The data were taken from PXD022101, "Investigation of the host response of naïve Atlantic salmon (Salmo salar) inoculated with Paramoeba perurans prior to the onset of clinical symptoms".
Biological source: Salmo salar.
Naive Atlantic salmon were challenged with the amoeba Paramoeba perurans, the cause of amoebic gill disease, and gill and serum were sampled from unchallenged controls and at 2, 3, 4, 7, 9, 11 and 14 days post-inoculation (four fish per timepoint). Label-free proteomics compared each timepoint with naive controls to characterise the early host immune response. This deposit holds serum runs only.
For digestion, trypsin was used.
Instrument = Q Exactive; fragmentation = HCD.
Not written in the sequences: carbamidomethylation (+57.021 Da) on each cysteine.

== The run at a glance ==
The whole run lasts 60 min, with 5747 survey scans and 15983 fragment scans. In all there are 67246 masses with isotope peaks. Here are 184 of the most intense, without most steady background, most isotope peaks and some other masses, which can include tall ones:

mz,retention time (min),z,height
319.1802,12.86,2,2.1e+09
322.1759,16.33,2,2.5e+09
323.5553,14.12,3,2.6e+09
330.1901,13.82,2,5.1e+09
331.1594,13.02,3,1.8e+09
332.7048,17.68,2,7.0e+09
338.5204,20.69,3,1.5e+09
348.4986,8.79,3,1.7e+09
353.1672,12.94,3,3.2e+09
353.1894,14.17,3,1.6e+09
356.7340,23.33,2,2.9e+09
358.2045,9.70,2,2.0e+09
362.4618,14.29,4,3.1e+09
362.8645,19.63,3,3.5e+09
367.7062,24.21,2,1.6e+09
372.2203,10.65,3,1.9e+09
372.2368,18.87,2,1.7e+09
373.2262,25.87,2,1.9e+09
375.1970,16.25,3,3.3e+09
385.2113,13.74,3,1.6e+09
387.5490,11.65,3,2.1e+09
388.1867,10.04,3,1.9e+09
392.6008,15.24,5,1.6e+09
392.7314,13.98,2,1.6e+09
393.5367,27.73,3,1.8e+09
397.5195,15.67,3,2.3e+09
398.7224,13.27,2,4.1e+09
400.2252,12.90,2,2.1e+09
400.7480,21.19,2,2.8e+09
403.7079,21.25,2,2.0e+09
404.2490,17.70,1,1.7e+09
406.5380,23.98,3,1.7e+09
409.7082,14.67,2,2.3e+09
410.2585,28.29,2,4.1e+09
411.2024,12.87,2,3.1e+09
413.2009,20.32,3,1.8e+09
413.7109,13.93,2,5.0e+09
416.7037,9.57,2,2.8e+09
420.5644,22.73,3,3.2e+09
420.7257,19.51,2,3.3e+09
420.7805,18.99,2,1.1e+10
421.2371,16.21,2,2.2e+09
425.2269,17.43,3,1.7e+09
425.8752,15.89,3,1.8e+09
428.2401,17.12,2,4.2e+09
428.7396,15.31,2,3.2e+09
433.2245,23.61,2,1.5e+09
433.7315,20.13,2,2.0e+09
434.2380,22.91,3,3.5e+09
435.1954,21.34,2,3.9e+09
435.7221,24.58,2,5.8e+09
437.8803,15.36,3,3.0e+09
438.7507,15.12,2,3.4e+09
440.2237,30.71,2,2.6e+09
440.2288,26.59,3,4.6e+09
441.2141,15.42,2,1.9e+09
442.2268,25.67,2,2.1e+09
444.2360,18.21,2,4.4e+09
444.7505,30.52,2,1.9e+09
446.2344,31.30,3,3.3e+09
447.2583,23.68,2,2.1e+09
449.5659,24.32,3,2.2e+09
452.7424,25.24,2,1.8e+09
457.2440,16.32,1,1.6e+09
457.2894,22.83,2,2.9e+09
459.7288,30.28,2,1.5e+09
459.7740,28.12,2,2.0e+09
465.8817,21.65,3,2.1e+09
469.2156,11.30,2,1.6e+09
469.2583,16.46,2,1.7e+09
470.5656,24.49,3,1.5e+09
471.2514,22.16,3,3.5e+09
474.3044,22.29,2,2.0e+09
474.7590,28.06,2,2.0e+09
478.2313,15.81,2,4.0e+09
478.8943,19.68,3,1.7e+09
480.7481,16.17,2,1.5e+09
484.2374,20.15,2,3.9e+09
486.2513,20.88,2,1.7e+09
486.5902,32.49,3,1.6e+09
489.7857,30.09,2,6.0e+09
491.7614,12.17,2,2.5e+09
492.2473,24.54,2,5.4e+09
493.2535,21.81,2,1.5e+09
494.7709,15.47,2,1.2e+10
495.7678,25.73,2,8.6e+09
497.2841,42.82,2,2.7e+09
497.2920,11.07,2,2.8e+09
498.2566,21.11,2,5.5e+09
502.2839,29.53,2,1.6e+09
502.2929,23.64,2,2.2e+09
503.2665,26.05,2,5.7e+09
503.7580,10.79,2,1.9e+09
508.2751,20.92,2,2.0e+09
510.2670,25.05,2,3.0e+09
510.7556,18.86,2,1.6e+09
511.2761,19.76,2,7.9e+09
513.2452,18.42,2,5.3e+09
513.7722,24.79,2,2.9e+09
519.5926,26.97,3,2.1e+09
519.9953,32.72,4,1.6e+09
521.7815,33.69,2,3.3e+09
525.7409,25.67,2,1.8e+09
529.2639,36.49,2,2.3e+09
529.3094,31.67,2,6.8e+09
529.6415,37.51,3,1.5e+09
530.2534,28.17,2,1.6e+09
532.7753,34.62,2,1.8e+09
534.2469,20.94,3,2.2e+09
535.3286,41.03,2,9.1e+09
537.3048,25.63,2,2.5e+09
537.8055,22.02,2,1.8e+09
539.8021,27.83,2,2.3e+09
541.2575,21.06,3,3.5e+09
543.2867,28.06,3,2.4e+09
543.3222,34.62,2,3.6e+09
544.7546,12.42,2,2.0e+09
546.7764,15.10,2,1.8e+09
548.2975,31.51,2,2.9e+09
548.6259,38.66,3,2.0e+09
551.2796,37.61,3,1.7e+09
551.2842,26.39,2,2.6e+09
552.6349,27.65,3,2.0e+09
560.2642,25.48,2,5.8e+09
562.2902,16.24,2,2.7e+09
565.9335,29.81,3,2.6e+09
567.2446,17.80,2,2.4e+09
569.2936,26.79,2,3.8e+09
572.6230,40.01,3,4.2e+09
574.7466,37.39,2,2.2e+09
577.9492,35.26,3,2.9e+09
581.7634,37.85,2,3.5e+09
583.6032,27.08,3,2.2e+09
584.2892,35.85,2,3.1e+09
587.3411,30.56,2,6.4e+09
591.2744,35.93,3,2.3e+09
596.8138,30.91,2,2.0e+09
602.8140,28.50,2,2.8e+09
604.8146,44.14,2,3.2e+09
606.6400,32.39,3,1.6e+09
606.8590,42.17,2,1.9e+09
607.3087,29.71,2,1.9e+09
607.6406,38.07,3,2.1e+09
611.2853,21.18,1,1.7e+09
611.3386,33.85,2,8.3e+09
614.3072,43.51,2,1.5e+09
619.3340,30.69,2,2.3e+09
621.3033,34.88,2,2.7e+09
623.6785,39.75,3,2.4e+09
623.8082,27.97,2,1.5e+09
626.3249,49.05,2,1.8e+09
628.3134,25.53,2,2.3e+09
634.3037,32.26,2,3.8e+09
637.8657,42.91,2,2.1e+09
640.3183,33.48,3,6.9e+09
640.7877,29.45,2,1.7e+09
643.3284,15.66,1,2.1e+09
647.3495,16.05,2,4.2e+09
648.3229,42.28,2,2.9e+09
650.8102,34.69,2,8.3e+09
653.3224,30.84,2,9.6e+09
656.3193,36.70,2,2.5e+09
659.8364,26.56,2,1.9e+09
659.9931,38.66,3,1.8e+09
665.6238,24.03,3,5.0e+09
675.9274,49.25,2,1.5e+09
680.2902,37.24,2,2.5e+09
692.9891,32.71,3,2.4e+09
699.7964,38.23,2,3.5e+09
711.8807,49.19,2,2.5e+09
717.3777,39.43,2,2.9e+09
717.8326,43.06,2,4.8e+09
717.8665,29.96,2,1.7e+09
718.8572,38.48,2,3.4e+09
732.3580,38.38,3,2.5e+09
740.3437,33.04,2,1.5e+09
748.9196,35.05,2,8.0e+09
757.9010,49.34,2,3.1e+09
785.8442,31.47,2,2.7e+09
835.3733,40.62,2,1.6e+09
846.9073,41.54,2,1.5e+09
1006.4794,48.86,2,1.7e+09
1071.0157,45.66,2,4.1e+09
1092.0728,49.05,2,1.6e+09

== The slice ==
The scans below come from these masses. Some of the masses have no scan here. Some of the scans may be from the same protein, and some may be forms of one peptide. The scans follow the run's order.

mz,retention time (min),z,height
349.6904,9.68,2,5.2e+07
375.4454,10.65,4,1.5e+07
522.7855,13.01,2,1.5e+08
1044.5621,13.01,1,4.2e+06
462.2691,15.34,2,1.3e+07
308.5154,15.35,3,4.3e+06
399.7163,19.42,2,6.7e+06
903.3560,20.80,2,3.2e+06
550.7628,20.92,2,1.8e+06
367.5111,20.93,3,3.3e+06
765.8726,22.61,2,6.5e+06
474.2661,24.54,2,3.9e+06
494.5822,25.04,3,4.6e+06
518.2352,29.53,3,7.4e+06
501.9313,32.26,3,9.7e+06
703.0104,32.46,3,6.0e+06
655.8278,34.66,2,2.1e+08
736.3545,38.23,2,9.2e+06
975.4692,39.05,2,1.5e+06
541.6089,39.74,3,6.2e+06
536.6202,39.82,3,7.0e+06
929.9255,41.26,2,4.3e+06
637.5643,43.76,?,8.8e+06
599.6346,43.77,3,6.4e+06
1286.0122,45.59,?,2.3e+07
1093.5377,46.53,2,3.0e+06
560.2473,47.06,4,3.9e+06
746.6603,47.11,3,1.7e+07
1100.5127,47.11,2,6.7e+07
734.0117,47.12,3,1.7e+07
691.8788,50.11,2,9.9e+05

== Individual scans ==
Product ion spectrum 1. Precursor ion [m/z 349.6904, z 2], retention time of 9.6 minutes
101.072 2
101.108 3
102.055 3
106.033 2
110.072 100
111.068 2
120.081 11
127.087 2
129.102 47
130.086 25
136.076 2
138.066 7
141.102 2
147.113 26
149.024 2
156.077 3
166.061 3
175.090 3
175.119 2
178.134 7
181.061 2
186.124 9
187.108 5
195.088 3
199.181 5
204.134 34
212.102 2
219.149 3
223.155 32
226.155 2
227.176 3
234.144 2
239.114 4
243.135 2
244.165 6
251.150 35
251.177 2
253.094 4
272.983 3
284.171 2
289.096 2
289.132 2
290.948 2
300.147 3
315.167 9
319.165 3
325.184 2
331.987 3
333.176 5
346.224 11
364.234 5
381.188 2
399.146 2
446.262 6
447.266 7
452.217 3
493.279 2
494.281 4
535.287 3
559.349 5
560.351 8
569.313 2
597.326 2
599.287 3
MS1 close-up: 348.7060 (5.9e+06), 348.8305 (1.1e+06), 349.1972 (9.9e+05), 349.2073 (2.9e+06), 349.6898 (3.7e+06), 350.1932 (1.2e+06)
Fragment matches: none made
Candidate: no peptide assigned

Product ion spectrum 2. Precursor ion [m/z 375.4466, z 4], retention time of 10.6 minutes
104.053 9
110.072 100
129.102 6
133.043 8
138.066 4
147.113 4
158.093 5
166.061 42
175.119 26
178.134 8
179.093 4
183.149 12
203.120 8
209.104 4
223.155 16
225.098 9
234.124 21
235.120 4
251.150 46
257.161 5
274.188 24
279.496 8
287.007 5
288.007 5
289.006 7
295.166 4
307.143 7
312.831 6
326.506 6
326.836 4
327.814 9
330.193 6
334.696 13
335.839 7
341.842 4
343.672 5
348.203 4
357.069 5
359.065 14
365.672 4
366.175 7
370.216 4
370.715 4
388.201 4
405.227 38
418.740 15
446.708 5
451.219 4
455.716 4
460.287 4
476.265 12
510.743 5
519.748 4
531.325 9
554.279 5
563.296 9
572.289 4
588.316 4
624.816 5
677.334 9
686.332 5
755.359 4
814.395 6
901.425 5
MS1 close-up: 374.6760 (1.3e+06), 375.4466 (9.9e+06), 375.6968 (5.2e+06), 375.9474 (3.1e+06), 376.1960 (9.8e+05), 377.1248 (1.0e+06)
Fragment matches:
104.053  immonium M
110.072  immonium H
158.093  y(1)-NH3
175.119  y(1)
203.120  y(3)^2+
223.155  a(2)
225.098  internal HS
235.120  internal HP
251.150  b(2)
257.161  y(2)-NH3
274.188  y(2)
312.831  b(8)^3+
330.193  b(3)-H2O
341.842  b(9)^3+
348.203  b(3)
388.201  y(3)-NH3
405.227  y(3)
451.219  y(8)^2+
476.265  y(4)
510.743  y(9)-H2O^2+
519.748  y(9)^2+
563.296  y(5)
572.289  internal PLHSH
624.816  y(11)^2+
677.334  y(6)
686.332  internal PLHSHN
814.395  y(7)
901.425  y(8)
Candidate: IHPLHSHNSAMVR (high, 99%)
Protein: ferroxidase (f5, A0A1S3NXF1)

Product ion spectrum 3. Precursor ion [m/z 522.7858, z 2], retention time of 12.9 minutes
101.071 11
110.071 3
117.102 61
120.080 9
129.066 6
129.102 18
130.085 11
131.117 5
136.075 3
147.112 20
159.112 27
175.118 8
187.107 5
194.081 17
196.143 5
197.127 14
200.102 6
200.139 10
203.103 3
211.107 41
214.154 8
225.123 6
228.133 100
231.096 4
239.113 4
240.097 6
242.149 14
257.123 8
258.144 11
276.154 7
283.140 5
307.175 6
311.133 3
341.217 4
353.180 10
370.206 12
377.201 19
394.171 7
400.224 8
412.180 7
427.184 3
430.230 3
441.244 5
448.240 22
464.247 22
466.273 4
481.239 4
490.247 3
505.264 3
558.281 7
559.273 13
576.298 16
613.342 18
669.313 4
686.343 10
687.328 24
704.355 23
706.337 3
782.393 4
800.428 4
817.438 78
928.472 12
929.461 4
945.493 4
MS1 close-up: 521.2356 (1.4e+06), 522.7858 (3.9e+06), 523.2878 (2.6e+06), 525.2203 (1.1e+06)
Fragment matches:
101.071  immonium Q
129.102  y(1)-H2O
130.085  y(1)-NH3
147.112  y(1)
200.102  internal QA
200.139  a(2)
203.103  internal TE-CO
211.107  b(2)-NH3
214.154  internal QI-CO
228.133  b(2)
231.096  internal TE
242.149  internal QI
257.123  internal QQ
258.144  y(2)-H2O
276.154  y(2)
341.217  b(3)
370.206  internal QIQ
377.201  y(3)
430.230  y(4)-H2O
441.244  internal IQQA
448.240  y(4)
464.247  y(8)-H2O^2+
558.281  y(5)-H2O
559.273  y(5)-NH3
576.298  y(5)
686.343  y(6)-H2O
687.328  y(6)-NH3
704.355  y(6)
817.438  y(7)
928.472  y(8)-NH3
945.493  y(8)
Candidate: VQIQQATEK (high, 99%)
Protein: Coagulation factor VIIi (f7i, A0ABM3D8P3)

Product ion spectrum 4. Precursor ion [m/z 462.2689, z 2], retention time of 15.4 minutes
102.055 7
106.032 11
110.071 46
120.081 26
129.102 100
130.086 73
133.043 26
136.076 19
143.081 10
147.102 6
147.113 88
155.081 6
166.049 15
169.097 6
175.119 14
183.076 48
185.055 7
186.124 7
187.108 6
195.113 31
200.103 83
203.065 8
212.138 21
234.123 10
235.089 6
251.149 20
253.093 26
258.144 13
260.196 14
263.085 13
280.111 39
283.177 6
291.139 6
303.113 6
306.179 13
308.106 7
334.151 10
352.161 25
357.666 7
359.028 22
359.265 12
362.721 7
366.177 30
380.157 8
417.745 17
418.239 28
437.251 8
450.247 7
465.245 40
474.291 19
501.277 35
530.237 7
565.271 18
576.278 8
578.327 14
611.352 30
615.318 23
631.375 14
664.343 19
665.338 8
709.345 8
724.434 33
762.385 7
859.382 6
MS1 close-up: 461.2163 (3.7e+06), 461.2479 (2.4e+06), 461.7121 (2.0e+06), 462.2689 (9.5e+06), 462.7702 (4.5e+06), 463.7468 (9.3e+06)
Fragment matches:
110.071  immonium H
129.102  y(1)-H2O
130.086  y(1)-NH3
147.113  y(1)
183.076  b(2)-NH3
200.103  b(2)
251.149  internal IH
253.093  internal HD
260.196  y(2)
306.179  y(5)^2+
352.161  internal HDV
359.265  y(3)
362.721  y(6)^2+
366.177  internal IHD
417.745  y(7)-H2O^2+
418.239  y(7)-NH3^2+
450.247  b(4)
465.245  internal IHDV
474.291  y(4)
565.271  b(5)
611.352  y(5)
664.343  b(6)
724.434  y(6)
Candidate: AQIHDVIK (high, 99%)
Protein: ferroxidase (f5, A0A1S3NXF1)

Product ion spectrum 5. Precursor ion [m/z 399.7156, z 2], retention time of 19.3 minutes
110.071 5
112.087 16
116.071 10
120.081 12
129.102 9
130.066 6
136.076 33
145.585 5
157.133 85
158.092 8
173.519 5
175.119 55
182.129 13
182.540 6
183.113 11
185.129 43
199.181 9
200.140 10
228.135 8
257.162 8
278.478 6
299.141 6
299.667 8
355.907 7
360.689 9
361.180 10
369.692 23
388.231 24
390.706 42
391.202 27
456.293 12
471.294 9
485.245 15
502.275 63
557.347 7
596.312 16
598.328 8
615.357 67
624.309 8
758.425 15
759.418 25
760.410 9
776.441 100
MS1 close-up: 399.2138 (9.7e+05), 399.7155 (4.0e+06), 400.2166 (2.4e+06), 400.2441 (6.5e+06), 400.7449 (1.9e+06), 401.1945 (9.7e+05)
Fragment matches: none made
Candidate: no confident match

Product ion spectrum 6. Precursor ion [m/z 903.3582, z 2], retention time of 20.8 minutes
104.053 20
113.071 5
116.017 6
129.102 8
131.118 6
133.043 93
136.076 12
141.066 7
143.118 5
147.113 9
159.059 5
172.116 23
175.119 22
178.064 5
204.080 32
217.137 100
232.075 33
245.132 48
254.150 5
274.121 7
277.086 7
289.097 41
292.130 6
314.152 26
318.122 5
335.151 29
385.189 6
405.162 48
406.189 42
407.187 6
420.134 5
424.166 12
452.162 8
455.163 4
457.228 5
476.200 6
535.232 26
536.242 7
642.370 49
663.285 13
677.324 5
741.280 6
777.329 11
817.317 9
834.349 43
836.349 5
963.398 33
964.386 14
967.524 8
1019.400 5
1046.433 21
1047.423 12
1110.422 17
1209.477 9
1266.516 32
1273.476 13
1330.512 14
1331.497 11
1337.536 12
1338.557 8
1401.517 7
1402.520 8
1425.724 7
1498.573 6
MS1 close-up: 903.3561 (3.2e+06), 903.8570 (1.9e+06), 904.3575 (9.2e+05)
Fragment matches:
104.053  immonium M
133.043  immonium C(cam)
136.076  immonium Y
175.119  y(1)
204.080  internal CA-CO
217.137  a(2)
232.075  internal CA
245.132  b(2)
274.121  internal LC
277.086  internal M[+15.9949]E
289.097  internal CAG
292.130  internal AGY
318.122  y(2)-NH3
335.151  y(2)
405.162  b(3)
406.189  y(3)
452.162  internal CAGY
476.200  b(4)
535.232  y(4)
663.285  y(5)
777.329  y(6)
817.317  y(7)-NH3
834.349  y(7)
963.398  y(8)
1046.433  y(9)-CH4SO
1110.422  y(9)
1266.516  y(11)-CH4SO
1273.476  y(10)
1330.512  y(11)
Candidate: MLCAGYM[+15.9949]EGNQEACR (high, 99%)
Protein: Coagulation factor VIIi (f7i, A0ABM3D8P3)

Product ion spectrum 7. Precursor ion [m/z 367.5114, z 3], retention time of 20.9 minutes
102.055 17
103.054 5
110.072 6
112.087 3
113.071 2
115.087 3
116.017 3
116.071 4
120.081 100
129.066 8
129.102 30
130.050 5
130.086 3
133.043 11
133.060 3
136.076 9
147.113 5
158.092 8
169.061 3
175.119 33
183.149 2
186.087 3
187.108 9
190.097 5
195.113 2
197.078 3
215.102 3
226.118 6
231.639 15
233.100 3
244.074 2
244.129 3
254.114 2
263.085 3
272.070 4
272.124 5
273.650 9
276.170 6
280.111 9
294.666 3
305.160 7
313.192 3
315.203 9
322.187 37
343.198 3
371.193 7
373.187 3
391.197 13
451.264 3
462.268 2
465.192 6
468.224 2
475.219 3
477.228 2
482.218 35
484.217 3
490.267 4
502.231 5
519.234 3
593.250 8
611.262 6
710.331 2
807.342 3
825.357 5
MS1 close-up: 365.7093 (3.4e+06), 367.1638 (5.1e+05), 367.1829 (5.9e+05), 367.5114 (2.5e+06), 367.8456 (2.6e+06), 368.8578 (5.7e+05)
Fragment matches:
102.055  immonium E
112.087  immonium R-NH3
120.081  immonium F
133.043  immonium C(cam)
158.092  y(1)-NH3
175.119  y(1)
187.108  internal DV-CO
215.102  internal DV
233.100  y(3)-NH3^2+
244.129  internal KD
276.170  b(2)
305.160  y(2)-NH3
322.187  y(2)
343.198  internal KDV
373.187  b(3)-H2O
391.197  b(3)
462.268  a(4)
465.192  y(3)-NH3
468.224  y(7)-H2O^2+
477.228  y(7)^2+
482.218  y(3)
490.267  b(4)
593.250  y(4)-H2O
611.262  y(4)
710.331  y(5)
807.342  y(6)-H2O
825.357  y(6)
Candidate: FKDVECFR (high, 99%)
Protein: ferroxidase (f5, A0A1S3NXF1)

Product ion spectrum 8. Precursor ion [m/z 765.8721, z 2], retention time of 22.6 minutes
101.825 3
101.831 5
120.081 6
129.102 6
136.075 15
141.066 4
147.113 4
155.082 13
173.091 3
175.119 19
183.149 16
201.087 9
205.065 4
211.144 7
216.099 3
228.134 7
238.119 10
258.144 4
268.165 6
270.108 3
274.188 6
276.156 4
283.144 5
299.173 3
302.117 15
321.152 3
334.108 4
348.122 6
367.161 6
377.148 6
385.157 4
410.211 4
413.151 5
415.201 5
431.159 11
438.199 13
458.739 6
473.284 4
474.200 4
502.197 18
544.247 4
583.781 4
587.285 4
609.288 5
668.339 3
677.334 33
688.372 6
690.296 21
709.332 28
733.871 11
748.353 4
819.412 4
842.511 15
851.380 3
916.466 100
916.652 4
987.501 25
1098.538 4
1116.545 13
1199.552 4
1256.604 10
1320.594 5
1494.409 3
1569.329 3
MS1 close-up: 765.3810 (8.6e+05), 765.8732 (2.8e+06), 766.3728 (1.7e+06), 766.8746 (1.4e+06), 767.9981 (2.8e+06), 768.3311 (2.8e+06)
Fragment matches:
155.082  internal PG
173.091  internal EA-CO
175.119  y(1)
183.149  a(2)
201.087  internal EA
205.065  internal GM[+15.9949]
211.144  b(2)
216.099  internal SQ
228.134  internal QV
268.165  b(3)
274.188  y(2)
299.173  internal AQV
302.117  internal PGM[+15.9949]
334.108  internal GM[+15.9949]E
348.122  internal M[+15.9949]EA
410.211  y(7)^2+
415.201  b(4)
431.159  internal PGM[+15.9949]E
458.739  y(8)^2+
473.284  y(4)
502.197  internal PGM[+15.9949]EA
544.247  b(5)
677.334  y(13)-CH4SO^2+
688.372  y(6)
709.332  y(13)^2+
733.871  precursor-CH4SO^2+
819.412  y(7)
916.466  y(8)
987.501  y(9)
1098.538  y(10)-H2O
1116.545  y(10)
1256.604  y(12)-CH4SO
1320.594  y(12)
Candidate: IPGM[+15.9949]EAPMSQAQVR (high, 99%)
Protein: Coagulation factor VIIi (f7i, A0ABM3D8P3)

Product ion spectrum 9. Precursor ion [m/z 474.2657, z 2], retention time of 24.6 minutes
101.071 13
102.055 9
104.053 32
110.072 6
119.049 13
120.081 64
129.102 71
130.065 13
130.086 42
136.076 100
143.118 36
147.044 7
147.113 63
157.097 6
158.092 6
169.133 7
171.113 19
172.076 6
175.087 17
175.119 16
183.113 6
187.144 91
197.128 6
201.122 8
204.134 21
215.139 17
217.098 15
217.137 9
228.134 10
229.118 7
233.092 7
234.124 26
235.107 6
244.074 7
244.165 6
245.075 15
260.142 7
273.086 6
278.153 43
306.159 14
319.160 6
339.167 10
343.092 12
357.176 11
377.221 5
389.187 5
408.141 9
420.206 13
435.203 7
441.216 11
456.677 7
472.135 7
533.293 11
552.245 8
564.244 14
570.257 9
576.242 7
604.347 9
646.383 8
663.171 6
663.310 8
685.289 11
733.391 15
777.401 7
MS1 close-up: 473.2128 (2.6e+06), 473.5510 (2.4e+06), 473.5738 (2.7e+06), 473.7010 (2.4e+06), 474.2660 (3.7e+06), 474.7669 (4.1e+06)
Fragment matches:
104.053  immonium M
129.102  y(1)-H2O
130.086  y(1)-NH3
143.118  a(2)
147.113  y(1)
171.113  b(2)
204.134  y(2)
319.160  y(3)
420.206  y(4)
533.293  y(5)
646.383  y(6)
Candidate: VAMIITDGK (fairly high, 95%)
Protein: LOW QUALITY PROTEIN: collagen alpha-1(XII) chain (LOC106607687, A0A1S3S7Q4)

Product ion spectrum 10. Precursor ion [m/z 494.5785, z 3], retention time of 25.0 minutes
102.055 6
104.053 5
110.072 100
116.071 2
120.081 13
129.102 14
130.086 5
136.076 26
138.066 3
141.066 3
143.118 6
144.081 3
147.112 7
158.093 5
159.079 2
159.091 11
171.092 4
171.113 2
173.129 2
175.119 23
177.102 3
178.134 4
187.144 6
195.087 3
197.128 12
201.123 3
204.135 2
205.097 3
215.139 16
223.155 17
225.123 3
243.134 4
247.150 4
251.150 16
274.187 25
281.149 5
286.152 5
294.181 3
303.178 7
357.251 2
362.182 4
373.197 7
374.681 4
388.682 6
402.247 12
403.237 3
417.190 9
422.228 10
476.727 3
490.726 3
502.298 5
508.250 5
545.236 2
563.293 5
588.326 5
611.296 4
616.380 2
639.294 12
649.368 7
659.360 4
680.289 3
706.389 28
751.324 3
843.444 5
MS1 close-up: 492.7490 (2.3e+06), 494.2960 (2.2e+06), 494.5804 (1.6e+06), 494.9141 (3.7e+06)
Fragment matches:
102.055  immonium E
104.053  immonium M
110.072  immonium H
120.081  immonium F
158.093  y(1)-NH3
175.119  y(1)
177.102  internal GF-CO
195.087  internal HG
205.097  internal GF
215.139  internal LE-CO
223.155  a(2)
225.123  internal LE-H2O
243.134  internal LE
251.150  b(2)
274.187  y(2)
362.182  b(3)-H2O
388.682  b(7)^2+
417.190  b(8)^2+
422.228  y(7)^2+
490.726  b(9)^2+
502.298  y(4)
508.250  b(5)
611.296  a(6)
639.294  b(6)
649.368  y(5)
706.389  y(6)
843.444  y(7)
Candidate: HLEAGMHGFVEVR (fairly high, 90%)
Protein: ferroxidase (f5, A0A1S3NXF1)

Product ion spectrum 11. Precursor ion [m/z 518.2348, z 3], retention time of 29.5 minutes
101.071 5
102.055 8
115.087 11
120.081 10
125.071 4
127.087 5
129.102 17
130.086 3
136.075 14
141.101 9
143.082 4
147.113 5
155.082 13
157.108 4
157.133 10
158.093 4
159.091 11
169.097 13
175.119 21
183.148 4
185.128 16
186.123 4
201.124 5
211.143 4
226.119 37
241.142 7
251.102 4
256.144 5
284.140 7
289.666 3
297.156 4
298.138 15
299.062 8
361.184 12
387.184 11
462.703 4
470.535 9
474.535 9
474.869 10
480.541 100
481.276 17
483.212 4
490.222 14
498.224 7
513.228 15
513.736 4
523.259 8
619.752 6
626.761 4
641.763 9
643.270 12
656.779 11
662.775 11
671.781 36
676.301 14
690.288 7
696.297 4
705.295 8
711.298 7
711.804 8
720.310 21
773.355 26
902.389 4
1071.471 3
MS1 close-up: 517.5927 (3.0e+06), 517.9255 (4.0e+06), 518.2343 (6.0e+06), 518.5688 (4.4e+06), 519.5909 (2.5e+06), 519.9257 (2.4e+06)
Fragment matches: none made
Candidate: unknown

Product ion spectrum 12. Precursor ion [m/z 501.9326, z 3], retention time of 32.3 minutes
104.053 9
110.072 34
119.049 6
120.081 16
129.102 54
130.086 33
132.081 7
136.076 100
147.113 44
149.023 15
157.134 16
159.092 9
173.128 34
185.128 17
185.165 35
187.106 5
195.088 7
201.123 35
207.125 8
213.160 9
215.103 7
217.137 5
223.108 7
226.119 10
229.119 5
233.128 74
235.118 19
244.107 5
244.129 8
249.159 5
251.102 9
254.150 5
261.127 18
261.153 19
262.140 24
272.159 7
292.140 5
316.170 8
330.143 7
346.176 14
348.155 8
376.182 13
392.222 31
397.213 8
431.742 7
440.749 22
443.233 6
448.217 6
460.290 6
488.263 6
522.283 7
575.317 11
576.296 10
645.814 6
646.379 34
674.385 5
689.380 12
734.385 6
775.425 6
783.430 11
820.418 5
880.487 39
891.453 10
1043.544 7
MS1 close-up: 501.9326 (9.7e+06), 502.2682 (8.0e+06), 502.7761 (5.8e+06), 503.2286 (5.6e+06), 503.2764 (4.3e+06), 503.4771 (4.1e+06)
Fragment matches:
110.072  immonium H
129.102  y(1)-H2O
130.086  y(1)-NH3
136.076  immonium Y
147.113  y(1)
173.128  internal SI-CO
195.088  internal HG
201.123  internal SI
207.125  internal PH-CO
223.108  internal YS-CO
229.119  internal ID
233.128  a(2)
235.118  internal PH
244.129  y(2)-H2O
251.102  internal YS
254.150  internal GLT-H2O
261.127  b(2)
262.140  y(2)
272.159  internal GLT
292.140  internal PHG
330.143  b(3)-H2O
348.155  b(3)
392.222  y(7)^2+
431.742  y(8)-H2O^2+
440.749  y(8)^2+
443.233  b(4)-H2O
522.283  y(9)^2+
646.379  y(6)
783.430  y(7)
880.487  y(8)
1043.544  y(9)
Candidate: PYSIYPHGLTIDK (high, 99%)
Protein: ferroxidase (f5, A0A1S3NXF1)

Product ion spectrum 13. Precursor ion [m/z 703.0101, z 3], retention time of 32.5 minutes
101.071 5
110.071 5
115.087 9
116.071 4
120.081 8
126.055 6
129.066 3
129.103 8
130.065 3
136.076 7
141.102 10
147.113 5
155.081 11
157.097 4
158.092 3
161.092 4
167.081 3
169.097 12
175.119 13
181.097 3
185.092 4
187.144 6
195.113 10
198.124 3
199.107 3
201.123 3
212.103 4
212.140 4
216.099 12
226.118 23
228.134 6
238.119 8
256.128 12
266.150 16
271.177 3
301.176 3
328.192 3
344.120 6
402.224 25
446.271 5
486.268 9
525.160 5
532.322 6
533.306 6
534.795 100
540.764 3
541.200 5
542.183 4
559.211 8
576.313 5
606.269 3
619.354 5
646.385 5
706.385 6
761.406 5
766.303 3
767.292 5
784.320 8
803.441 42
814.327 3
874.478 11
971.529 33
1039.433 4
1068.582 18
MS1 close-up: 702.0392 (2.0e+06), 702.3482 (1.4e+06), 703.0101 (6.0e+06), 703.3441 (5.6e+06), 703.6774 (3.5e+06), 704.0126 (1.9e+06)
Fragment matches:
101.071  immonium Q
120.081  immonium F
141.102  internal PA-CO
155.081  internal PG
157.097  internal PS-CO
158.092  y(1)-NH3
167.081  internal PS-H2O
169.097  internal PA
175.119  y(1)
181.097  internal TP-H2O
185.092  internal PS
195.113  internal PP
198.124  internal PQ-CO
199.107  internal TP
216.099  b(2)
226.118  internal PQ
238.119  internal PGT-H2O
256.128  internal PGT
266.150  internal PPA
271.177  y(2)-NH3
301.176  y(5)-H2O^2+
344.120  internal GGNN[+0.9840]
402.224  y(7)^2+
486.268  y(9)^2+
532.322  y(4)
534.795  y(10)^2+
541.200  b(6)-H2O
542.183  b(6)-NH3
559.211  b(6)
576.313  y(11)-H2O^2+
619.354  y(5)
706.385  y(6)
766.303  b(8)-H2O
767.292  b(8)-NH3
784.320  b(8)
803.441  y(7)
874.478  y(8)
971.529  y(9)
1039.433  b(11)
1068.582  y(10)
Candidate: TNGGNN[+0.9840]PQPGTPPAPSSPFLR (low, 45%); else TNGGN[+0.9840]NPQPGTPPAPSSPFLR (very low, 35%); else TN[+0.9840]GGNNPQPGTPPAPSSPFLR (very low, 15%)
The doubt is over which residue is modified.
Protein: Coagulation factor VIIi (f7i, A0ABM3D8P3)

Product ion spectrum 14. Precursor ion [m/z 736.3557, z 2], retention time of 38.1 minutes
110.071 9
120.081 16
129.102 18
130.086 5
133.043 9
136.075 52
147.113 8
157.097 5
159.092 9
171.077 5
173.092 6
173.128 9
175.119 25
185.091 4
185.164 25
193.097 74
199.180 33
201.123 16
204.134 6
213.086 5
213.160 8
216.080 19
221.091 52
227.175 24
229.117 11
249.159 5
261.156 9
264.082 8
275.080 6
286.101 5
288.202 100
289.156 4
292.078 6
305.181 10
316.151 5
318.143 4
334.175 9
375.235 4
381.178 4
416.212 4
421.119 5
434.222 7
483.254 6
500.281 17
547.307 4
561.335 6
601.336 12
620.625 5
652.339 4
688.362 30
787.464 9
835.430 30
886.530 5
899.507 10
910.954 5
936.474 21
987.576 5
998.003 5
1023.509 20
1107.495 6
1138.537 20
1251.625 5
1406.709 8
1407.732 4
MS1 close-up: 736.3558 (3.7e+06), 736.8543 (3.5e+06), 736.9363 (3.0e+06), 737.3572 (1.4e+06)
Fragment matches:
120.081  immonium F
136.075  immonium Y
175.119  y(1)
185.091  internal PD-CO
193.097  a(2)
201.123  internal LD-CO
213.086  internal PD
221.091  b(2)
229.117  internal LD
288.202  y(2)
316.151  internal LDS
334.175  b(3)
483.254  y(4)-NH3
500.281  y(4)
688.362  y(6)
835.430  y(7)
936.474  y(8)
1023.509  y(9)
1138.537  y(10)
1251.625  y(11)
Candidate: GYLDSTFSTPDIR (high, 99%)
Protein: ferroxidase (f5, A0A1S3NXF1)

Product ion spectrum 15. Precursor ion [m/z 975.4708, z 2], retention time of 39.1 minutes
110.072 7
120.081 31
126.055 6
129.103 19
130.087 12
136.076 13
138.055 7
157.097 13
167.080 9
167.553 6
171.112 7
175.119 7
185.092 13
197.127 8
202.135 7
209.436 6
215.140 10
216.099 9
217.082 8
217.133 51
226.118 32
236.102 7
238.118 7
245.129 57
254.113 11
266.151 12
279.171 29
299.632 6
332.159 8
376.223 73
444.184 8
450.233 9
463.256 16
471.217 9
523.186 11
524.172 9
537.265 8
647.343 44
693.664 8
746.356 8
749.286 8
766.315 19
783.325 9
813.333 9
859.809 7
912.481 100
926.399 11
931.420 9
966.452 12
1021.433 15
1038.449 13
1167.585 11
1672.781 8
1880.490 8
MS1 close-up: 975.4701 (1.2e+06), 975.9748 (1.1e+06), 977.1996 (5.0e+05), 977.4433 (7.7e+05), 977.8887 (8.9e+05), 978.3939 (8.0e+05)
Fragment matches:
120.081  immonium F
157.097  internal PS-CO
167.080  internal PS-H2O
185.092  internal PS
216.099  b(2)
226.118  internal PQ
245.129  a(3)
266.151  internal PPA
279.171  y(2)
332.159  internal SPF
376.223  y(3)
444.184  b(5)
450.233  internal PGTPP
463.256  y(4)
537.265  internal PPAPSS
647.343  y(6)
766.315  b(8)-NH3
783.325  b(8)
912.481  y(9)
966.452  precursor-H2O^2+
1021.433  b(11)-NH3
1038.449  b(11)
1167.585  y(12)
Candidate: TNGGNNPQPGTPPAPSSPFL (fairly high, 90%)
Protein: Coagulation factor VIIi (f7i, A0ABM3D8P3)

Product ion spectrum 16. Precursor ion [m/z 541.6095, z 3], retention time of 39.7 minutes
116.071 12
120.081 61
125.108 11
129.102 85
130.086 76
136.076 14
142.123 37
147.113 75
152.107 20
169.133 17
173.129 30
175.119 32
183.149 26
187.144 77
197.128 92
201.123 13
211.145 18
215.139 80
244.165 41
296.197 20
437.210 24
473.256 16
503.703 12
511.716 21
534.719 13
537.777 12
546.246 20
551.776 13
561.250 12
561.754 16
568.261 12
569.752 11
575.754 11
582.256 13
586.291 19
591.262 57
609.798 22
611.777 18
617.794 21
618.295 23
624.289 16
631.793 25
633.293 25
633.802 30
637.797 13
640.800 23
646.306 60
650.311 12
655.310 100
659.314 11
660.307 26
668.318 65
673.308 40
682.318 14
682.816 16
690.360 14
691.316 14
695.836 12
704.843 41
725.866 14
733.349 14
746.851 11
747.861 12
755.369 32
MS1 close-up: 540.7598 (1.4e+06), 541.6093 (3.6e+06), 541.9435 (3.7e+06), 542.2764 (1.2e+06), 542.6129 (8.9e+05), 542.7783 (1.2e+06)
Fragment matches:
129.102  y(1)-H2O
130.086  y(1)-NH3
147.113  y(1)
187.144  a(2)
197.128  b(2)-H2O
215.139  b(2)
296.197  b(3)-H2O
437.210  y(11)^3+
646.306  y(11)-H2O^2+
655.310  y(11)^2+
695.836  y(12)-H2O^2+
704.843  y(12)^2+
746.851  y(13)-NH3^2+
755.369  y(13)^2+
Candidate: LTVPILPNSECTLK plus a calcium ion in place of two protons (+37.947 Da), site not determined (low, 40%)
Protein: Coagulation factor VIIi (f7i, A0ABM3D8P3), if the peptide is right

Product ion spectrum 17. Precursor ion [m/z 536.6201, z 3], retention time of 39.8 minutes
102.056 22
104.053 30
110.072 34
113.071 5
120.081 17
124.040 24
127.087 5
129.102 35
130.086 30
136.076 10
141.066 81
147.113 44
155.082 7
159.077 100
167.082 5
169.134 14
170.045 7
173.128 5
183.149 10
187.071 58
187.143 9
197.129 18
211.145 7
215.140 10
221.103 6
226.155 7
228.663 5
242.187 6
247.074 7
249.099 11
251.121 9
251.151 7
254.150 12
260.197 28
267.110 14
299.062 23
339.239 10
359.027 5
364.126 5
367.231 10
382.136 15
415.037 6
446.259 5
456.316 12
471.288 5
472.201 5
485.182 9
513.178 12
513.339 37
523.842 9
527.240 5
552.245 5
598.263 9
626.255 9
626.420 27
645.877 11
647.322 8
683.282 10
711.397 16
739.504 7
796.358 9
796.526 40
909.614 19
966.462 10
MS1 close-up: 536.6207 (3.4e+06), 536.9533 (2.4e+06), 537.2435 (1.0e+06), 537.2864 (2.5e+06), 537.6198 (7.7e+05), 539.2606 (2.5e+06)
Fragment matches:
102.056  immonium E
104.053  immonium M
110.072  immonium H
127.087  internal GP-CO
129.102  y(1)-H2O
130.086  y(1)-NH3
147.113  y(1)
155.082  internal GP
159.077  a(2)
169.134  internal PV-CO
187.071  b(2)
197.129  internal PV
228.663  y(4)^2+
242.187  y(2)-H2O
247.074  internal MD
249.099  internal EH-H2O
251.151  internal HL
254.150  internal GPV
260.197  y(2)
267.110  internal EH
364.126  internal DEH-H2O
367.231  internal LGPV
382.136  internal DEH
456.316  y(4)
513.178  internal MDEH
513.339  y(5)
523.842  y(10)^2+
626.420  y(6)
645.877  y(12)^2+
711.397  y(13)^2+
739.504  y(7)
796.526  y(8)
909.614  y(9)
Candidate: GEMDEHLGILGPVIK (high, 99%)
Protein: ferroxidase (f5, A0A1S3NXF1)

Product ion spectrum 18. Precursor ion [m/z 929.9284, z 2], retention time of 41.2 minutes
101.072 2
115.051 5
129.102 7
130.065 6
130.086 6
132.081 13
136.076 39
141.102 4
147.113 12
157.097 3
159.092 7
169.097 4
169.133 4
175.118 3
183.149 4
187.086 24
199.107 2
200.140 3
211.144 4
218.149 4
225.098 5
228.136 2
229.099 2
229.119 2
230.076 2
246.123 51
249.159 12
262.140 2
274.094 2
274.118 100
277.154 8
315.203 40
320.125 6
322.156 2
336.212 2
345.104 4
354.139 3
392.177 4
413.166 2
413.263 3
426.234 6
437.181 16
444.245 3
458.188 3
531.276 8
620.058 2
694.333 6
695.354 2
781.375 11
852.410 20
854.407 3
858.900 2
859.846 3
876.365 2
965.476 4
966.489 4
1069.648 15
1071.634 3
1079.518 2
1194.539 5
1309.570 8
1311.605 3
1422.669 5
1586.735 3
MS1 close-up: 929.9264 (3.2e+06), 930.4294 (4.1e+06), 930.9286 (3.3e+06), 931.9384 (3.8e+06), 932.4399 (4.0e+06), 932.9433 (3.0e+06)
Fragment matches:
129.102  y(1)-H2O
130.086  y(1)-NH3
136.076  immonium Y
141.102  internal PA-CO
147.113  y(1)
159.092  immonium W
169.097  internal PA
200.140  y(2)-H2O
218.149  y(2)
228.136  internal NI
229.119  internal LD
230.076  internal DN
246.123  a(2)
249.159  internal YL-CO
274.118  b(2)
277.154  internal YL
315.203  y(3)
345.104  internal DDN
426.234  y(4)-H2O
437.181  b(3)
444.245  y(4)
458.188  internal LDDN
531.276  y(5)
694.333  y(6)
781.375  y(7)
852.410  y(8)
1422.669  y(13)
Candidate: SWYLDDNIASYSEPAK (high, 99%)
Protein: ferroxidase (f5, A0A1S3NXF1)

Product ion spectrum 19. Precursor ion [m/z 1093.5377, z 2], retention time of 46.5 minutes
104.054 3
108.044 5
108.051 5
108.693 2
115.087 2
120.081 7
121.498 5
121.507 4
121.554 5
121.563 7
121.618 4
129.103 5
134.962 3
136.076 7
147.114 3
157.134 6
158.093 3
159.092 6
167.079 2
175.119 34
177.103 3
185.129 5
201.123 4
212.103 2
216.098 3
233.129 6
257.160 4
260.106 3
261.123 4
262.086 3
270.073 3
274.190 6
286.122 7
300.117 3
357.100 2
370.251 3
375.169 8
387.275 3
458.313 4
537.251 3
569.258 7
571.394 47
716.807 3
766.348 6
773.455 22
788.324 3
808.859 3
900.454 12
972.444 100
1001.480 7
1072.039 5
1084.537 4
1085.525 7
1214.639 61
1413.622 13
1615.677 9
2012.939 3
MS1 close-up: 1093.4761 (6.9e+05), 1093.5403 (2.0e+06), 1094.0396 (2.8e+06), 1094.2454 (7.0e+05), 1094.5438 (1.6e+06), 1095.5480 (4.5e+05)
Fragment matches:
136.076  immonium Y
157.134  a(2)
158.093  y(1)-NH3
175.119  y(1)
185.129  b(2)
233.129  internal PY-CO
257.160  y(2)-NH3
261.123  internal PY
274.190  y(2)
370.251  y(3)-NH3
375.169  internal PYN
387.275  y(3)
458.313  y(4)
571.394  y(5)
773.455  y(7)
788.324  internal PYNLYD[+21.9819]
972.444  b(8)
1001.480  y(18)^2+
1084.537  precursor-H2O^2+
1214.639  y(12)
1413.622  b(13)
1615.677  b(15)
Candidate: AIPYNLYDPATGDSDIALVR with a sodium ion in place of a proton (+21.982 Da); the site is not settled (low, 40%)
Protein: Coagulation factor VIIi (f7i, A0ABM3D8P3), if the peptide is right

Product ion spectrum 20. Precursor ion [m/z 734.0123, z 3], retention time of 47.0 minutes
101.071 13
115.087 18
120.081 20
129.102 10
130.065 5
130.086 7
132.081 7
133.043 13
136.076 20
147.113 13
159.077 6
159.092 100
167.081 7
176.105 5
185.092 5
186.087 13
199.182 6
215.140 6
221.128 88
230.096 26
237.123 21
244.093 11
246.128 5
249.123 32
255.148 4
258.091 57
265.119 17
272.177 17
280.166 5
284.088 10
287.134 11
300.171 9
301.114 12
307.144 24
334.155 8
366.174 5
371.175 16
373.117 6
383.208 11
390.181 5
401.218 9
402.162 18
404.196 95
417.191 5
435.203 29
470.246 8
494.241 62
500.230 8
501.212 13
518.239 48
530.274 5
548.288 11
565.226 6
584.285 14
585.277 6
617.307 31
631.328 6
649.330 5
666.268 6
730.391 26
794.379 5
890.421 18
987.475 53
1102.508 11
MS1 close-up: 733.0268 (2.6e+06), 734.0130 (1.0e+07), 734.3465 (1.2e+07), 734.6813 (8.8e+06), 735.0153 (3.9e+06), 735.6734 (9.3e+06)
Fragment matches:
101.071  immonium Q
120.081  immonium F
129.102  y(1)-H2O
130.086  y(1)-NH3
133.043  immonium C(cam)
136.076  immonium Y
147.113  y(1)
159.077  internal TG
159.092  immonium W
186.087  internal GQ
215.140  internal LT
221.128  a(2)
230.096  internal PC-CO
237.123  internal TY-CO
244.093  internal QD
249.123  b(2)
258.091  internal PC
265.119  internal TY
272.177  internal WL-CO
287.134  internal TGQ
300.171  internal WL
301.114  internal GQD
307.144  y(2)
334.155  internal FW
371.175  internal PCL
373.117  internal DPC
383.208  internal WLT-H2O
401.218  internal WLT
402.162  internal TGQD
404.196  y(3)
417.191  b(3)-H2O
435.203  b(3)
470.246  internal PCLV
494.241  y(8)^2+
500.230  y(4)-H2O
501.212  y(4)-NH3
518.239  y(4)
530.274  b(4)-H2O
548.288  b(4)
584.285  internal PCLVN
617.307  y(5)
631.328  b(5)-H2O
649.330  b(5)
730.391  y(6)
890.421  y(7)
987.475  y(8)
1102.508  y(9)
Candidate: TFWLTYTGQDPCLVNPCK (high, 99%)
Protein: Coagulation factor VIIi (f7i, A0ABM3D8P3)

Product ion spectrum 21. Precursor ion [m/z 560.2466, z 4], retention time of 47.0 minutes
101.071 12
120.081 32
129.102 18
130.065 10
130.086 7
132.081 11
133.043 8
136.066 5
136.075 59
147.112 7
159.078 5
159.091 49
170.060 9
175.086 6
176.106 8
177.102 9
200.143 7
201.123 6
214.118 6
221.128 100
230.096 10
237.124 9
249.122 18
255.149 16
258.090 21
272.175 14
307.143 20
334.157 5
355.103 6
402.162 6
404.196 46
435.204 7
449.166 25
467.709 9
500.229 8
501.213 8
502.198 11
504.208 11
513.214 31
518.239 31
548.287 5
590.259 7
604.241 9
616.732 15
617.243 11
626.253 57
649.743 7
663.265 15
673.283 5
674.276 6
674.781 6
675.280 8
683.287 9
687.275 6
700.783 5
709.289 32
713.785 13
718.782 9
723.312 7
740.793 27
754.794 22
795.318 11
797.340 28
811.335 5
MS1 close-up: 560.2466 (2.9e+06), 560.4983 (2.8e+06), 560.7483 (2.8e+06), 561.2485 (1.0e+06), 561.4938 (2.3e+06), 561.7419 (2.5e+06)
Compared with scan 20, this peptide measures about 37.94 Da heavier. Recurring here: scan 20's b(2), b(3), b(4), y(1), y(2), y(3) and y(4).
Fragment matches:
101.071  immonium Q
120.081  immonium F
129.102  y(1)-H2O
130.086  y(1)-NH3
133.043  immonium C(cam)
136.075  immonium Y
147.112  y(1)
159.091  immonium W
214.118  internal VN
221.128  a(2)
230.096  internal PC-CO
249.122  b(2)
258.090  internal PC
307.143  y(2)
334.157  internal FW
404.196  y(3)
435.204  b(3)
500.229  y(4)-H2O
501.213  y(4)-NH3
518.239  y(4)
548.287  b(4)
626.253  y(10)-NH3^2+
663.265  y(11)^2+
713.785  y(12)^2+
795.318  y(13)^2+
Candidate: TFWLTYTGQDPCLVNPCK plus a calcium ion in place of two protons (+37.947 Da), site not determined (fairly high, 90%)
Protein: Coagulation factor VIIi (f7i, A0ABM3D8P3)

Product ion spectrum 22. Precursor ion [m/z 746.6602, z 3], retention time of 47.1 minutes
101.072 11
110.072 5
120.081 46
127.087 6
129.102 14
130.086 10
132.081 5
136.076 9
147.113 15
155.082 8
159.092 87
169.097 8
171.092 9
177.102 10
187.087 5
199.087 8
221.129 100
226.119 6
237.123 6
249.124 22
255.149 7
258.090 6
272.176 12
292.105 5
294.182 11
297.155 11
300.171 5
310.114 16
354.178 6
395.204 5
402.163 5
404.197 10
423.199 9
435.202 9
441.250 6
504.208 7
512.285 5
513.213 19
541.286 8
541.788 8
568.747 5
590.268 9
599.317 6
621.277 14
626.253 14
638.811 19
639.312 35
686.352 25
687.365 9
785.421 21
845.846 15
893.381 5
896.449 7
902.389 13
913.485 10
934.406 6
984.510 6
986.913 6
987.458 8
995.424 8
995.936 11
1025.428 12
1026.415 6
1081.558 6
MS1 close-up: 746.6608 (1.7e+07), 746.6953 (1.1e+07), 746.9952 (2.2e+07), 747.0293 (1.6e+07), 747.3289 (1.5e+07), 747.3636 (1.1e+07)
Fragment matches:
101.072  immonium Q
120.081  immonium F
129.102  y(1)-H2O
130.086  y(1)-NH3
136.076  immonium Y
147.113  y(1)
159.092  immonium W
221.129  a(2)
249.124  b(2)
258.090  internal PC
272.176  internal WL-CO
300.171  internal WL
404.197  y(3)
435.202  b(3)
626.253  y(10)-NH3^2+
845.846  y(14)^2+
893.381  y(15)-H2O^2+
902.389  y(15)^2+
986.913  y(16)-NH3^2+
987.458  y(8)
995.424  y(16)^2+
Candidate: TFWLTYTGQDPCLVNPCK with a calcium ion in place of two protons (+37.947 Da) (unlocalised) (low, 40%)
Protein: Coagulation factor VIIi (f7i, A0ABM3D8P3), if the peptide is right

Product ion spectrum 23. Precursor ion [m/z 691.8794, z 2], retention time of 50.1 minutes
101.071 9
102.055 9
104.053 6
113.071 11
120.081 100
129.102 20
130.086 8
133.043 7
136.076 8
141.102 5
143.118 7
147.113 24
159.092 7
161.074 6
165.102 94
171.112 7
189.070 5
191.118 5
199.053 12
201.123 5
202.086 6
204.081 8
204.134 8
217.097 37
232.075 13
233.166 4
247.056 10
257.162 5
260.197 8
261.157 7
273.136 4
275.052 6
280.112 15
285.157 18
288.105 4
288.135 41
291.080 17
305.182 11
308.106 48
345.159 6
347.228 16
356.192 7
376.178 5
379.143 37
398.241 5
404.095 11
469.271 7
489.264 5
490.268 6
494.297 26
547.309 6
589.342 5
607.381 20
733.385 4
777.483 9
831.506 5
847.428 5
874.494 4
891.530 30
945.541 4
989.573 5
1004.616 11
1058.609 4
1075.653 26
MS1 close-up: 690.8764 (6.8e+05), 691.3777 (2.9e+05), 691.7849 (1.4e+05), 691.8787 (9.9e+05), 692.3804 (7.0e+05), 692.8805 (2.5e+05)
Fragment matches:
120.081  immonium F
129.102  y(1)-H2O
130.086  y(1)-NH3
133.043  immonium C(cam)
143.118  internal GI-CO
147.113  y(1)
171.112  internal GI
201.123  internal SL
204.081  internal CA-CO
232.075  internal CA
260.197  y(2)
280.112  a(2)
285.157  internal ING
308.106  b(2)
345.159  internal CAI
347.228  y(3)
356.192  internal AING
379.143  b(3)
398.241  internal INGI
494.297  y(4)
607.381  y(5)
777.483  y(7)
891.530  y(8)
1004.616  y(9)
1075.653  y(10)
Candidate: FCAINGIIFSLK (high, 99%)
Protein: ferroxidase (f5, A0A1S3NXF1)

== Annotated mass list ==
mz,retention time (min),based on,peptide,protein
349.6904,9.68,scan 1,unknown,-
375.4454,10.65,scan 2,IHPLHSHNSAMVR,ferroxidase (A0A1S3NXF1)
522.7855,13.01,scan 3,VQIQQATEK,f7i
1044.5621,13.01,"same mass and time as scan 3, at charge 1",VQIQQATEK,f7i
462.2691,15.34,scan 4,AQIHDVIK,ferroxidase (A0A1S3NXF1)
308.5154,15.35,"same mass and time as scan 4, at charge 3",AQIHDVIK,ferroxidase (A0A1S3NXF1)
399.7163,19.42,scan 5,unknown,-
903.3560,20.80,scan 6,MLCAGYM[+15.9949]EGNQEACR,f7i
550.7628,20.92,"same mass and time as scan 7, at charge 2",FKDVECFR,ferroxidase (A0A1S3NXF1)
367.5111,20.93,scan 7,FKDVECFR,ferroxidase (A0A1S3NXF1)
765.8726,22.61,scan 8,IPGM[+15.9949]EAPMSQAQVR,f7i
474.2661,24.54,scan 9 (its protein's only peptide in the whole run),VAMIITDGK,LOW QUALITY PROTEIN: collagen alpha-1(XII) chain (A0A1S3S7Q4) (rests on one peptide)
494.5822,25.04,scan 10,HLEAGMHGFVEVR,ferroxidase (A0A1S3NXF1)
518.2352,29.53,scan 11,unknown,-
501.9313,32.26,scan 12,PYSIYPHGLTIDK,ferroxidase (A0A1S3NXF1)
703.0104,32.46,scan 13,TNGGNN[+0.9840]PQPGTPPAPSSPFLR (site uncertain),f7i
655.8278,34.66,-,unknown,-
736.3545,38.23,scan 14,GYLDSTFSTPDIR,ferroxidase (A0A1S3NXF1)
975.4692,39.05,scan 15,TNGGNNPQPGTPPAPSSPFL,f7i
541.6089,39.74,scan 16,"LTVPILPNSECTLK plus a calcium ion in place of two protons (+37.947 Da), site not determined (only a guess)","f7i, if the peptide is right"
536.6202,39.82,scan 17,GEMDEHLGILGPVIK,ferroxidase (A0A1S3NXF1)
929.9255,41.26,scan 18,SWYLDDNIASYSEPAK,ferroxidase (A0A1S3NXF1)
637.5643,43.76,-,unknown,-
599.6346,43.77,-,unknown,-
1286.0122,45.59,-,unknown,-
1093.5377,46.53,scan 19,"AIPYNLYDPATGDSDIALVR and a sodium ion in place of a proton (+21.982 Da), position not fixed by the fragments (only a guess)","f7i, if the peptide is right"
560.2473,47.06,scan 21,TFWLTYTGQDPCLVNPCK with a calcium ion in place of two protons (+37.947 Da); the site is not settled,f7i
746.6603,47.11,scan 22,"TFWLTYTGQDPCLVNPCK, carrying a calcium ion in place of two protons (+37.947 Da) at an undetermined site (only a guess)","f7i, if the peptide is right"
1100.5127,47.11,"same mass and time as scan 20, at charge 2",TFWLTYTGQDPCLVNPCK,f7i
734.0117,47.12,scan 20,TFWLTYTGQDPCLVNPCK,f7i
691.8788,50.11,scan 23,FCAINGIIFSLK,ferroxidase (A0A1S3NXF1)

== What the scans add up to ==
- Scans 2, 4, 7, 10, 12, 14, 17, 18 and 23: 9 peptides of ferroxidase (f5, A0A1S3NXF1). These scans cover residues 361-373, 472-479, 489-501, 599-614, 721-728, 1445-1472, 1631-1642 and 1863-1875 of its 2044 residues.
- Scans 3, 6, 8, 13, 15, 20 and 21: 6 peptides of Coagulation factor VIIi (f7i, A0ABM3D8P3). These scans cover residues 76-93, 174-187, 322-342, 366-380 and 458-466 of its 480 residues. Scans 16, 19 and 22 may belong here too.